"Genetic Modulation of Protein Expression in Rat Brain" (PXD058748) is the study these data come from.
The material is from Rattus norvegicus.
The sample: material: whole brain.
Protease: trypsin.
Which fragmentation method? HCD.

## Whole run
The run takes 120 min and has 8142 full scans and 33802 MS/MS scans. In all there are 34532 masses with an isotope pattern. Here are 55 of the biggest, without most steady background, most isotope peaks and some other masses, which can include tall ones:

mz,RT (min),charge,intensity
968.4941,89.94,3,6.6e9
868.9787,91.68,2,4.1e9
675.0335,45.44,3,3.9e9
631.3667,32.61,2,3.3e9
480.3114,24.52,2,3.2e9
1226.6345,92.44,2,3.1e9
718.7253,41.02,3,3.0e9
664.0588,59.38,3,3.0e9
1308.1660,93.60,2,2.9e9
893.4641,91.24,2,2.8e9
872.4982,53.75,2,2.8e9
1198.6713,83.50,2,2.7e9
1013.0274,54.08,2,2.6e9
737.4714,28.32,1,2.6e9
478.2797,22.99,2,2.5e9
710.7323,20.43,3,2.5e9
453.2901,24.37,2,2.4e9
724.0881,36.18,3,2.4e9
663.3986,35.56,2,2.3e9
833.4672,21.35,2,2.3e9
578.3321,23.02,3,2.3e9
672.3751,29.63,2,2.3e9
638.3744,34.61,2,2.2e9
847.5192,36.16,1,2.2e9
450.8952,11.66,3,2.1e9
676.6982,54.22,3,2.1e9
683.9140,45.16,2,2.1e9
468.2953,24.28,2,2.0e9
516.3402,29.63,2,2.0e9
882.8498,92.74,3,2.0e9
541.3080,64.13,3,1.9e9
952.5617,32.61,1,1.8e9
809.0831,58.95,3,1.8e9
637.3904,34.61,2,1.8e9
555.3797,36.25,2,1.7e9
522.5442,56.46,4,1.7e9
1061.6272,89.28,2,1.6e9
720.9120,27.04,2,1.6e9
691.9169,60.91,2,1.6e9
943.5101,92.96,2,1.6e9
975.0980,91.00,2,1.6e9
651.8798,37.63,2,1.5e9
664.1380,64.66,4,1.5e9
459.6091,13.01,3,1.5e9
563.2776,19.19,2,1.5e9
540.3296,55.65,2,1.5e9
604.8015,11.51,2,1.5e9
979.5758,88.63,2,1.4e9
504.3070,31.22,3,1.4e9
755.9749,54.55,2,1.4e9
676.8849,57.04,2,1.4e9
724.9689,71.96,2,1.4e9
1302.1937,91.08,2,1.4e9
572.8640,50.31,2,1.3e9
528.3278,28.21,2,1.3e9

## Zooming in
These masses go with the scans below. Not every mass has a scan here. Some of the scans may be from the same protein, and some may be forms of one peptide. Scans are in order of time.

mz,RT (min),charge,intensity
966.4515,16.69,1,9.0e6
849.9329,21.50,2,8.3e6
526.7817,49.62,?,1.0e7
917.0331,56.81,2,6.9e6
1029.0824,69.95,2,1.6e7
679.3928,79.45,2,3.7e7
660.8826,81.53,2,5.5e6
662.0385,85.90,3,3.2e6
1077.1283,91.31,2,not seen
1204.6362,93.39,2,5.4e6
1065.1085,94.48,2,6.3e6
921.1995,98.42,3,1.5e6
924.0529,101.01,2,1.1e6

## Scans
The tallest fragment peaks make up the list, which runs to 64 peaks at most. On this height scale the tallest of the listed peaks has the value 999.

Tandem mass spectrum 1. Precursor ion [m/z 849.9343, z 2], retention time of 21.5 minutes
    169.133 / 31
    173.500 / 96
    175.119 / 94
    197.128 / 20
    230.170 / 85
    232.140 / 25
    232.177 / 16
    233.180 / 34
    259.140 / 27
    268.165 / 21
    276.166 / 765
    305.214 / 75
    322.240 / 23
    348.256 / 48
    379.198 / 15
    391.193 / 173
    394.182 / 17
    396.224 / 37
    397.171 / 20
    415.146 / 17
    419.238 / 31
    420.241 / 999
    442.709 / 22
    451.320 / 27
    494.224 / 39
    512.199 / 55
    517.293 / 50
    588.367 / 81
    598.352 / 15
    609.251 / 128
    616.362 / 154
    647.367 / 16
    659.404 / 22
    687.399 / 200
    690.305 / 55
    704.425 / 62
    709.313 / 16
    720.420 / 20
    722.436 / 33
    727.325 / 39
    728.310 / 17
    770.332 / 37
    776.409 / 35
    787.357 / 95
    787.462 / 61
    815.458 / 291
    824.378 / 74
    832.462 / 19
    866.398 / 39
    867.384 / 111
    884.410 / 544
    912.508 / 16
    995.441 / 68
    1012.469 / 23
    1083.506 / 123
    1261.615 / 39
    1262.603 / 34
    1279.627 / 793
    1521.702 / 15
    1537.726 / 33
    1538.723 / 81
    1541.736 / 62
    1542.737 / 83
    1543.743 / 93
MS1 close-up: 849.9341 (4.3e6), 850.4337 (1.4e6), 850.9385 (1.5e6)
Putative IDs:
- (tmtpro)-DPVAQPPPSDDTR, 99%
Source protein: U4/U6.U5 tri-snRNP-associated protein 1 (Sart1, Q5XIW8)
Identified fragments: {"int PV-CO": 169.13, "y1": 175.12, "int PV": 197.13, "y2-NH3": 259.14, "int PVA": 268.17, "y2": 276.17, "whole tag": 305.21, "int PPPS": 379.20, "y3": 391.19, "y7²⁺": 394.18, "int PVAQ": 396.22, "int PPSD": 397.17, "int PSDD": 415.15, "b1": 420.24, "y8²⁺": 442.71, "int PPPSD": 494.22, "int PPSDD": 512.20, "b2": 517.29, "a3": 588.37, "b3-H2O": 598.35, "int PPPSDD": 609.25, "b3": 616.36, "a4": 659.40, "b4": 687.40, "y6": 690.31, "y7-NH3": 770.33, "y7": 787.36, "a5": 787.46, "b5": 815.46, "y8-H2O": 866.40, "y8-NH3": 867.38, "y8": 884.41, "b6": 912.51, "y9-NH3": 995.44, "y9": 1012.47, "y10": 1083.51, "y12-H2O": 1261.62, "y12-NH3": 1262.60, "y12": 1279.63}

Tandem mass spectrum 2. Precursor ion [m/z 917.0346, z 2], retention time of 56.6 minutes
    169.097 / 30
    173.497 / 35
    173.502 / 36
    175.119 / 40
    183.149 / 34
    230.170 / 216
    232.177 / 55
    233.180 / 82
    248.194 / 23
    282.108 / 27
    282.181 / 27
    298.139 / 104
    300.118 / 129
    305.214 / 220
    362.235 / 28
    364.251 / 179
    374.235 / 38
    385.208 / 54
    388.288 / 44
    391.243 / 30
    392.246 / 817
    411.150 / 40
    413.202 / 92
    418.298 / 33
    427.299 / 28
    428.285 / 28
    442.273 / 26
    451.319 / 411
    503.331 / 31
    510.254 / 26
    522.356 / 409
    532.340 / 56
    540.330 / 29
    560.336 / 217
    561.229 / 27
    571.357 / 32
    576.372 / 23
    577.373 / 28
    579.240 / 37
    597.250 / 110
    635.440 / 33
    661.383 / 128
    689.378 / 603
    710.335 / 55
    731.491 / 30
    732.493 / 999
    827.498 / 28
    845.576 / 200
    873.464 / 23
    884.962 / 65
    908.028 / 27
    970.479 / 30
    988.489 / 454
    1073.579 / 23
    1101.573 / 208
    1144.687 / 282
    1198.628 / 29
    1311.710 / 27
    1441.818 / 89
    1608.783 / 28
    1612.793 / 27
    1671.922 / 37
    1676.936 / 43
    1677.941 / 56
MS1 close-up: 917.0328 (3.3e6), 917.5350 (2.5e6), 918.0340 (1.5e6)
Putative IDs:
- (tmtpro)-SPAEPSDIPIAK(tmtpro), 99%
Source protein: Transforming, acidic coiled-coil containing protein 2 (Tacc2, A0A0G2K598)
Identified fragments: {"int PA": 169.10, "int PSD-H2O": 282.11, "int PIA": 282.18, "int PAE": 298.14, "int PSD": 300.12, "whole tag": 305.21, "a1": 364.25, "b1": 392.25, "int PSDI": 413.20, "y1": 451.32, "int PSDIP": 510.25, "y2": 522.36, "a3": 532.34, "b3": 560.34, "int PAEPSD": 597.25, "y3": 635.44, "a4": 661.38, "b4": 689.38, "y4": 732.49, "y5": 845.58, "b6": 873.46, "prec-H2O²⁺": 908.03, "b7-H2O": 970.48, "b7": 988.49, "a8": 1073.58, "b8": 1101.57, "y8": 1144.69, "b9": 1198.63, "b10": 1311.71, "y11": 1441.82}

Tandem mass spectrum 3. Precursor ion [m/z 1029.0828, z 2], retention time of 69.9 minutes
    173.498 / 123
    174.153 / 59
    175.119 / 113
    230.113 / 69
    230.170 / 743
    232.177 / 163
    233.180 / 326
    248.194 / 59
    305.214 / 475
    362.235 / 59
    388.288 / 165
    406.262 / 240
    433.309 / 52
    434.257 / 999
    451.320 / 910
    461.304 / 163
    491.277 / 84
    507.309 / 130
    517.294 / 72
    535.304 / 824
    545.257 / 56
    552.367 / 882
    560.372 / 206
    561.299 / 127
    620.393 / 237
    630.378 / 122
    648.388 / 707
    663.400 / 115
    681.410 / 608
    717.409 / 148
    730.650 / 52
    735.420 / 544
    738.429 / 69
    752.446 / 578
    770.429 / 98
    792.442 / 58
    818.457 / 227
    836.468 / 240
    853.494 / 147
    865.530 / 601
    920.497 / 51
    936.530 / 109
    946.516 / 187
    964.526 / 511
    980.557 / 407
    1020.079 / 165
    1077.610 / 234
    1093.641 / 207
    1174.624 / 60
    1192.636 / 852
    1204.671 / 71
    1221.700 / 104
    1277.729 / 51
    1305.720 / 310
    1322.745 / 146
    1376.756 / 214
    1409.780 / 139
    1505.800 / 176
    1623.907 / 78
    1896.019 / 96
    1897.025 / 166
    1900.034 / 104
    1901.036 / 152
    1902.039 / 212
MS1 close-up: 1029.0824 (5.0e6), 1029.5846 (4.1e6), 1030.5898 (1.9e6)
Putative IDs:
- (tmtpro)-ETLSTQLDLAETK(tmtpro), 99%
Source protein: Rho-associated protein kinase 1 (Rock1, Q63644)
Identified fragments: {"int TQ": 230.11, "whole tag": 305.21, "a1": 406.26, "y1-H2O": 433.31, "b1": 434.26, "y1": 451.32, "a2": 507.31, "b2-H2O": 517.29, "b2": 535.30, "y2": 552.37, "a3": 620.39, "b3-H2O": 630.38, "b3": 648.39, "y3-H2O": 663.40, "y3": 681.41, "b4-H2O": 717.41, "b4": 735.42, "y4": 752.45, "b5-H2O": 818.46, "b5": 836.47, "y5": 865.53, "a6": 936.53, "b6-H2O": 946.52, "b6": 964.53, "y6": 980.56, "prec-H2O²⁺": 1020.08, "b7": 1077.61, "y7": 1093.64, "b8-H2O": 1174.62, "b8": 1192.64, "y8-NH3": 1204.67, "y8": 1221.70, "a9": 1277.73, "b9": 1305.72, "y9": 1322.75, "b10": 1376.76, "y10": 1409.78, "b11": 1505.80, "y12": 1623.91}

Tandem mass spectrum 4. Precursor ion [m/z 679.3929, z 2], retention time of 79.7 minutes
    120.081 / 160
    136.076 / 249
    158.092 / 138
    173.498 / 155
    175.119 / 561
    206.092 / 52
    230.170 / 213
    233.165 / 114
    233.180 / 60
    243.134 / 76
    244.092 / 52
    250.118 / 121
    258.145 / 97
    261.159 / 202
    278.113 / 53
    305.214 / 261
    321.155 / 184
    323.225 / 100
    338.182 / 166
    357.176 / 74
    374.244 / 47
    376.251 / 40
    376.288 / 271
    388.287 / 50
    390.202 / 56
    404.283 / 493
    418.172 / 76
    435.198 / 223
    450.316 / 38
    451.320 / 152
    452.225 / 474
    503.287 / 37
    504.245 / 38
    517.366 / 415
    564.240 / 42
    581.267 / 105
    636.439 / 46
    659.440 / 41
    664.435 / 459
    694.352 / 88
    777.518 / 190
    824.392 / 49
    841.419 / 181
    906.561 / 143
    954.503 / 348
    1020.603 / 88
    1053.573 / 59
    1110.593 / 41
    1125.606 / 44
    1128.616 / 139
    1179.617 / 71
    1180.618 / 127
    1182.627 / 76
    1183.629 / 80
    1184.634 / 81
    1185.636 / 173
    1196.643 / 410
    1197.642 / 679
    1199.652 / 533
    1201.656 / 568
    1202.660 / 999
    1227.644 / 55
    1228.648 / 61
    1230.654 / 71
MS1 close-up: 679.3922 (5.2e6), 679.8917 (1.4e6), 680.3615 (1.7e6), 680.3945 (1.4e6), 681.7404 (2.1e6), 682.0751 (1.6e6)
Putative IDs:
- (tmtpro)-VIFLENYR, 99%
Source protein: Glycogen phosphorylase, brain form (Pygb, P53534) (or a close relative)
Identified fragments: {"immonium F": 120.08, "immonium Y": 136.08, "y1-NH3": 158.09, "y1": 175.12, "int IF-CO": 233.17, "int LE": 243.13, "int EN": 244.09, "int NY-CO": 250.12, "int IF": 261.16, "int NY": 278.11, "whole tag": 305.21, "y2-NH3": 321.16, "y2": 338.18, "int LEN": 357.18, "int IFL": 374.24, "a1": 376.29, "int FLE": 390.20, "b1": 404.28, "y3-NH3": 435.20, "y3": 452.23, "int IFLE": 503.29, "int FLEN": 504.25, "b2": 517.37, "y4-NH3": 564.24, "y4": 581.27, "a3": 636.44, "b3": 664.44, "y5": 694.35, "b4": 777.52, "y6-NH3": 824.39, "y6": 841.42, "b5": 906.56, "y7": 954.50, "b6": 1020.60}

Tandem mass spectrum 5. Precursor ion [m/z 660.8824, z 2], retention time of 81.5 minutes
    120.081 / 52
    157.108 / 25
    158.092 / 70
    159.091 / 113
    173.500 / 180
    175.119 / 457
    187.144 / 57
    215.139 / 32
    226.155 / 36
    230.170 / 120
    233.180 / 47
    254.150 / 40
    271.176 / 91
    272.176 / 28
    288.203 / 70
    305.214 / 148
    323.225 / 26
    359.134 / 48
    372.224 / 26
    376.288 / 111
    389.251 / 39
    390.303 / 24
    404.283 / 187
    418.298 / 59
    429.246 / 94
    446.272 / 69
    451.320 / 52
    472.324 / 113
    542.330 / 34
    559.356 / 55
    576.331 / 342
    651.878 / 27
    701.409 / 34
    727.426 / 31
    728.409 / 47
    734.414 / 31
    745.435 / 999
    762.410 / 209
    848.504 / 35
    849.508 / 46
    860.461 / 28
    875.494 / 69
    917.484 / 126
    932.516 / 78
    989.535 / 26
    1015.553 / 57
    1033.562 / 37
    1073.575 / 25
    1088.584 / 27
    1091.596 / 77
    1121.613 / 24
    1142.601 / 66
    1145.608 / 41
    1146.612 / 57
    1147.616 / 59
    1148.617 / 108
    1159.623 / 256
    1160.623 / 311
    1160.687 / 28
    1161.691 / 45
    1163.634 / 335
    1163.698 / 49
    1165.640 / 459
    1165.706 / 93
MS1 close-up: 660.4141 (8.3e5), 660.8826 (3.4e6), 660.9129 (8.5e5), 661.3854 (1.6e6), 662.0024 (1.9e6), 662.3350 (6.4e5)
Putative IDs:
- (tmtpro)-VGDWLGTIR, 99%
Source protein: Huntingtin (Htt, P51111)
Identified fragments: {"y1-H2O": 157.11, "y1-NH3": 158.09, "immonium W": 159.09, "y1": 175.12, "int TI-CO": 187.14, "int TI": 215.14, "y2-NH3": 271.18, "y2": 288.20, "whole tag": 305.21, "int GDW": 359.13, "y3-NH3": 372.22, "a1": 376.29, "y3": 389.25, "b1": 404.28, "y4-NH3": 429.25, "y4": 446.27, "y5-NH3": 542.33, "y5": 559.36, "b3": 576.33, "prec-H2O²⁺": 651.88, "y6-H2O": 727.43, "y6-NH3": 728.41, "a4": 734.41, "y6": 745.44, "b4": 762.41, "y7": 860.46, "b5": 875.49, "y8": 917.48, "b6": 932.52, "b7-H2O": 1015.55, "b7": 1033.56}

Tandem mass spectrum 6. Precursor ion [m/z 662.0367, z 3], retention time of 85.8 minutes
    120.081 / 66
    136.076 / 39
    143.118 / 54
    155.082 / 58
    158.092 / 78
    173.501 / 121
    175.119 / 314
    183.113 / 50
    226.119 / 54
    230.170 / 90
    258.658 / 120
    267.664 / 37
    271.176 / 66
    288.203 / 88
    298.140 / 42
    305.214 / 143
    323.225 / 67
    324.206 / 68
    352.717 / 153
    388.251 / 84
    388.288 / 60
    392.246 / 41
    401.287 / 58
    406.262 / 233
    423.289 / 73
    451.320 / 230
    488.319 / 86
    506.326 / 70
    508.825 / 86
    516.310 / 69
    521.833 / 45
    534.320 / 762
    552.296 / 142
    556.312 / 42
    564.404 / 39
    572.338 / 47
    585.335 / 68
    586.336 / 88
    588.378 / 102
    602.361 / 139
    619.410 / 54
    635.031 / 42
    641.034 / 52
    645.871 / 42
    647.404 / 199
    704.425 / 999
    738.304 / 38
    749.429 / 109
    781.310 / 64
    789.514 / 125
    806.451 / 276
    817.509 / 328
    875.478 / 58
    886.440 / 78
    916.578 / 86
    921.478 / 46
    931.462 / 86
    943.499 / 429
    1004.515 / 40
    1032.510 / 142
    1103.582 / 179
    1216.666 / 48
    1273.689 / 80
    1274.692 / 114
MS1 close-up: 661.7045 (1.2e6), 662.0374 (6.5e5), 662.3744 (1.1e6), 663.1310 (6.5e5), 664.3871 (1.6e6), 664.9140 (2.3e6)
Putative IDs:
- (tmtpro)-TQLGLVM(ox)DGFNSLLR, 90%
Source protein: Phosphatidylinositol-3-phosphatase SAC1 (Sacm1l, Q9ES21)
Identified fragments: {"immonium F": 120.08, "y1-NH3": 158.09, "y1": 175.12, "y2-NH3": 271.18, "y2": 288.20, "whole tag": 305.21, "y3": 401.29, "b1": 406.26, "y4": 488.32, "a2": 506.33, "b2-H2O": 516.31, "b2": 534.32, "y5-NH3": 585.34, "y5": 602.36, "a3": 619.41, "b3": 647.40, "b4": 704.43, "y6": 749.43, "a5": 789.51, "y7": 806.45, "b5": 817.51, "b6": 916.58, "y8": 921.48, "y9-CH4SO": 1004.52, "y10-CH4SO": 1103.58, "y11-CH4SO": 1216.67, "y12-CH4SO": 1273.69, "y12-CH4SO+i": 1274.69}

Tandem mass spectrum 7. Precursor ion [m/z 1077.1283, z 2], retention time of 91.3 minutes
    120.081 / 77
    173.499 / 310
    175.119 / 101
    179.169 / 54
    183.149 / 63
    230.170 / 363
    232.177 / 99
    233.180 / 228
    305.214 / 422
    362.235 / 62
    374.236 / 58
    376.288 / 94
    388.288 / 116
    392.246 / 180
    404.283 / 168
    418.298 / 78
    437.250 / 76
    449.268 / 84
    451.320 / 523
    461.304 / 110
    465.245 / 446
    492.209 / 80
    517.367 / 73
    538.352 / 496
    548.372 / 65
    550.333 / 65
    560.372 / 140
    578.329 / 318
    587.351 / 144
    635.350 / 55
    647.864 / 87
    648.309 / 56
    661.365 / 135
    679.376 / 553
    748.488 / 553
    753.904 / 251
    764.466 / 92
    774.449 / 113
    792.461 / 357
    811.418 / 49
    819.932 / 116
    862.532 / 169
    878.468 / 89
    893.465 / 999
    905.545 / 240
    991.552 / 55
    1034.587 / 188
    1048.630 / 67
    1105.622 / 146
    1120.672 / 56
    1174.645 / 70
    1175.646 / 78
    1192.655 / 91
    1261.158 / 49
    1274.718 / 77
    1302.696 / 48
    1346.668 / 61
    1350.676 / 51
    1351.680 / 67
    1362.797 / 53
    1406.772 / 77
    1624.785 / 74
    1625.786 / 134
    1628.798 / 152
Putative IDs:
- (tmtpro)-C(cam)LTIIEASVNPISK(tmtpro), 99%
Source protein: Leucine-rich repeat-containing protein 7 (Lrrc7, P70587)
Identified fragments: {"whole tag": 305.21, "a1": 437.25, "y1": 451.32, "b1": 465.25, "y2": 538.35, "a2": 550.33, "b2": 578.33, "b3-H2O": 661.37, "b3": 679.38, "y4": 748.49, "a4": 764.47, "b4-H2O": 774.45, "b4": 792.46, "y5": 862.53, "b5": 905.55, "b6": 1034.59, "y7": 1048.63, "b7": 1105.62, "b8-H2O": 1174.65, "b8-H2O+i": 1175.65, "b8": 1192.66}

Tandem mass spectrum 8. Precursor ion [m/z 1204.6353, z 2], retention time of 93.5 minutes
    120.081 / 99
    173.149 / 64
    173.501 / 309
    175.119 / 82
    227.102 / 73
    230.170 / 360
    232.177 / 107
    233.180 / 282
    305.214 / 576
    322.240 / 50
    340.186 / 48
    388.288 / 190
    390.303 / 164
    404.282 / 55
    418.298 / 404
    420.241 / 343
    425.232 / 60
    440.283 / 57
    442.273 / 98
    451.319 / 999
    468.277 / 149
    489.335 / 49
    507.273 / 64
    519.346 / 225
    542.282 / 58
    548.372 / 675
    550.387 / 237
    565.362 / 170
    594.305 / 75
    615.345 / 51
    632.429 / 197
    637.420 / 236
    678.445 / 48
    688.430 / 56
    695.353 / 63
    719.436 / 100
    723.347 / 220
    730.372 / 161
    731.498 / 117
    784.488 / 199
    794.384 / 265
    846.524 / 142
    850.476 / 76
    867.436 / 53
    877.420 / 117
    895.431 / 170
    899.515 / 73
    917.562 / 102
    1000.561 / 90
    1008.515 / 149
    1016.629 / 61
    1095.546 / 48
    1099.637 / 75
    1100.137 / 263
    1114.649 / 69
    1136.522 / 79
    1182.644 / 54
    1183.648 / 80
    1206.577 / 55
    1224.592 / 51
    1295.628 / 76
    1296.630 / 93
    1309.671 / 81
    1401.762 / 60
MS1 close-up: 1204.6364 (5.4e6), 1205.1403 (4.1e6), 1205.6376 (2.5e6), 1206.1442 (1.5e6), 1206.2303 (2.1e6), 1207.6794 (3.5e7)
Putative IDs:
- (tmtpro)-DSSEATLSEALTDFSVK(tmtpro), 99%
Source protein: Plasma protease C1 inhibitor (Serping1, Q6P734)
Identified fragments: {"immonium F": 120.08, "whole tag": 305.21, "b1": 420.24, "y1": 451.32, "b2": 507.27, "y2": 550.39, "b3": 594.31, "y3": 637.42, "a4": 695.35, "b4": 723.35, "y4": 784.49, "b5": 794.38, "a6": 867.44, "b6-H2O": 877.42, "b6": 895.43, "y5": 899.52, "y6": 1000.56, "b7": 1008.52, "b8": 1095.55, "b9-H2O": 1206.58, "b9": 1224.59, "b10": 1295.63, "b10+i": 1296.63}

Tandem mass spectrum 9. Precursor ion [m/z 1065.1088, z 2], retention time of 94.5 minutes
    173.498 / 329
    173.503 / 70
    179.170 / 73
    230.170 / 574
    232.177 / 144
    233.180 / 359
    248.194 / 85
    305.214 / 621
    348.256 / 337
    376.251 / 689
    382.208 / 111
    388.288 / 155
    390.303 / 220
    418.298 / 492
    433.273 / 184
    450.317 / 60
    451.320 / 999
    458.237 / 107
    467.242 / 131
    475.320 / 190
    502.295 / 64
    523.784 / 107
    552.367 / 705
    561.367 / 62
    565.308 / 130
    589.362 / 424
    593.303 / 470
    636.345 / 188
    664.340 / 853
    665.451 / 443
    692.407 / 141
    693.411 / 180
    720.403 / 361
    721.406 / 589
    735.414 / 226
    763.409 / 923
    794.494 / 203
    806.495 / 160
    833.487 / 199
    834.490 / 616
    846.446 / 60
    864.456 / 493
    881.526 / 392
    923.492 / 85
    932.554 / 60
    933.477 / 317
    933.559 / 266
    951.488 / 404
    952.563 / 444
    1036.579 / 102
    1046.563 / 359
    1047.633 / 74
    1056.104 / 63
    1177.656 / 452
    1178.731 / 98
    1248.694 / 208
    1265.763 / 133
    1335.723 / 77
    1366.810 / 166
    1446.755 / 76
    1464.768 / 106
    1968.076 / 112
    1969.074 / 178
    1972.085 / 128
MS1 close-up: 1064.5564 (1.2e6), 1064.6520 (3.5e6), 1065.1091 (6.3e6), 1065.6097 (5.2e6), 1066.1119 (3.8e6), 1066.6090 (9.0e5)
Putative IDs:
- (tmtpro)-AGC(cam)AVTSLLASELTK(tmtpro), 99%
Source protein: Protein diaphanous homolog 1 (Diaph1, F1M775)
Identified fragments: {"whole tag": 305.21, "a1": 348.26, "b1": 376.25, "b2": 433.27, "y1": 451.32, "y2": 552.37, "a3": 565.31, "b3": 593.30, "a4": 636.35, "b4": 664.34, "y3": 665.45, "a5": 735.41, "b5": 763.41, "y4": 794.49, "b6-H2O": 846.45, "b6": 864.46, "y5": 881.53, "a7": 923.49, "b7-H2O": 933.48, "b7": 951.49, "y6": 952.56, "b8-H2O": 1046.56, "y7-H2O": 1047.63, "prec-H2O²⁺": 1056.10, "b9": 1177.66, "y8": 1178.73, "b10": 1248.69, "y9": 1265.76, "b11": 1335.72, "y10": 1366.81, "b12-H2O": 1446.76, "b12": 1464.77}

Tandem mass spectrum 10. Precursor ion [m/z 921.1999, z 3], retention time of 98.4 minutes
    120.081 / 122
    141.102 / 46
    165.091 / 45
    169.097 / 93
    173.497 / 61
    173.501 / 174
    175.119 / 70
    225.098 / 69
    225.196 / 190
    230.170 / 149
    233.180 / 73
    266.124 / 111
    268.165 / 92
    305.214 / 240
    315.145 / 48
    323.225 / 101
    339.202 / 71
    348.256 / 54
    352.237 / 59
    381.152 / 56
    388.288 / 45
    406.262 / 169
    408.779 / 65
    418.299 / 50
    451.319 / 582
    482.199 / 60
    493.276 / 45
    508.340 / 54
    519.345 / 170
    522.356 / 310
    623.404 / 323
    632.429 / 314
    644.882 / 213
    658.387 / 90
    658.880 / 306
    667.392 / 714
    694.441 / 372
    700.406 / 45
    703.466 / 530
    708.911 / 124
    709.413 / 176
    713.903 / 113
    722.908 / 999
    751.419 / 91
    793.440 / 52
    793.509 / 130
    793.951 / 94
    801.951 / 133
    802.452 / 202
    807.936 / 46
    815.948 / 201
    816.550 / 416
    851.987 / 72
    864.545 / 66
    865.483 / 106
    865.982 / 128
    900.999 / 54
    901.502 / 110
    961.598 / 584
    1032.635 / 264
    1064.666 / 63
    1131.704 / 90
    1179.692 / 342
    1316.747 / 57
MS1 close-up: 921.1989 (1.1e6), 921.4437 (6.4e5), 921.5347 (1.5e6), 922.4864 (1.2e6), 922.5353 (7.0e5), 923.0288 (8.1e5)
Putative IDs:
- (tmtpro)-TLLALFTDHQWVAPAVATAK(tmtpro), 99%
Source protein: Neuroligin-2 (Nlgn2, Q62888)
Identified fragments: {"immonium F": 120.08, "int AP-CO": 141.10, "int AP": 169.10, "int HQ": 266.12, "int VAP": 268.17, "whole tag": 305.21, "int QW": 315.15, "int VAPA": 339.20, "int DHQ": 381.15, "b1": 406.26, "y1": 451.32, "int TDHQ": 482.20, "b2": 519.35, "y2": 522.36, "y3": 623.40, "b3": 632.43, "b9²⁺": 658.88, "y4": 694.44, "b4": 703.47, "b10-H2O²⁺": 713.90, "b10²⁺": 722.91, "y5": 793.51, "b11²⁺": 815.95, "b5": 816.55, "y6": 864.55, "b12²⁺": 865.48, "b12²⁺+i": 865.98, "b13²⁺": 901.00, "b13²⁺+i": 901.50, "y7": 961.60, "y8": 1032.64, "b7": 1064.67, "y9": 1131.70, "b8": 1179.69, "b9": 1316.75}

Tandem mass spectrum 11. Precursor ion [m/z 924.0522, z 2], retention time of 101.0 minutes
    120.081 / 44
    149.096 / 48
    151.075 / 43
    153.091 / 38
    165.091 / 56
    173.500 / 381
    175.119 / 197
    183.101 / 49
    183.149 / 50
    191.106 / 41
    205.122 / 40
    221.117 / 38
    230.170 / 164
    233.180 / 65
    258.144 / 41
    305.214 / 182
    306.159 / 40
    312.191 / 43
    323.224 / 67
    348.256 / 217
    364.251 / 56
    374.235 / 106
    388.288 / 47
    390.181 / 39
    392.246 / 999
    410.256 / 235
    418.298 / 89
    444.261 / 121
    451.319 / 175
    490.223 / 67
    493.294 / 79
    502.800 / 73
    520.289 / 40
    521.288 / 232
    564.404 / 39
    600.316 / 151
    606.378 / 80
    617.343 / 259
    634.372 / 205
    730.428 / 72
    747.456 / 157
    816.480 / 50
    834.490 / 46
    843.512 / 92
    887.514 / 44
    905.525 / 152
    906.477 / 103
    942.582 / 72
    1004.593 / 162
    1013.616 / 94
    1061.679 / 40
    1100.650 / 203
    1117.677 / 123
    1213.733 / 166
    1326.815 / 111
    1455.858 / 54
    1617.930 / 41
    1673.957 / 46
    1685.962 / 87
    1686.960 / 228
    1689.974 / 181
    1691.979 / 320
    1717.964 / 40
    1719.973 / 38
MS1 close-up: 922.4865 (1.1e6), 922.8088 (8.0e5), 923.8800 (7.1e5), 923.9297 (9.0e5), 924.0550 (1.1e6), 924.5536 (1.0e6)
Putative IDs:
- (tmtpro)-SEILSAVLIPLTMR, 99%
Source protein: Alpha-ketoglutarate-dependent dioxygenase FTO (Fto, Q2A121)
Identified fragments: {"y1": 175.12, "int SAV": 258.14, "whole tag": 305.21, "y2": 306.16, "int PLT": 312.19, "a1": 364.25, "y3-NH3": 390.18, "b1": 392.25, "a2": 493.29, "y4": 520.29, "b2": 521.29, "y5-NH3": 600.32, "a3": 606.38, "y5": 617.34, "b3": 634.37, "y6": 730.43, "b4": 747.46, "b5-H2O": 816.48, "b5": 834.49, "y7": 843.51, "b6-H2O": 887.51, "b6": 905.53, "y8": 942.58, "b7": 1004.59, "y9": 1013.62, "y10": 1100.65, "b8": 1117.68, "y11": 1213.73, "y12": 1326.82, "y13": 1455.86}

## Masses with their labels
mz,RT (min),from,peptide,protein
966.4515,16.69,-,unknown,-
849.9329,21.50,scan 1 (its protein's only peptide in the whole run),(tmtpro)-DPVAQPPPSDDTR,Sart1 (rests on one peptide)
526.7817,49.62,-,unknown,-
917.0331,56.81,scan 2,(tmtpro)-SPAEPSDIPIAK(tmtpro),Tacc2
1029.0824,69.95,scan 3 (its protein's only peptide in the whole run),(tmtpro)-ETLSTQLDLAETK(tmtpro),Rock1 (rests on one peptide)
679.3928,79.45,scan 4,(tmtpro)-VIFLENYR,Pygb (or a close relative)
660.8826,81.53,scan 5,(tmtpro)-VGDWLGTIR,Htt
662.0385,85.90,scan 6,(tmtpro)-TQLGLVM(ox)DGFNSLLR,Sacm1l
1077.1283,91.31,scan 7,(tmtpro)-C(cam)LTIIEASVNPISK(tmtpro),Lrrc7
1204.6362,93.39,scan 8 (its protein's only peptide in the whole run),(tmtpro)-DSSEATLSEALTDFSVK(tmtpro),Serping1 (rests on one peptide)
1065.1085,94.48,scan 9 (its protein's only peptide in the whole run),(tmtpro)-AGC(cam)AVTSLLASELTK(tmtpro),Diaph1 (rests on one peptide)
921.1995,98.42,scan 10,(tmtpro)-TLLALFTDHQWVAPAVATAK(tmtpro),Nlgn2
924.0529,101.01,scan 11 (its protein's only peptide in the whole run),(tmtpro)-SEILSAVLIPLTMR,Fto (rests on one peptide)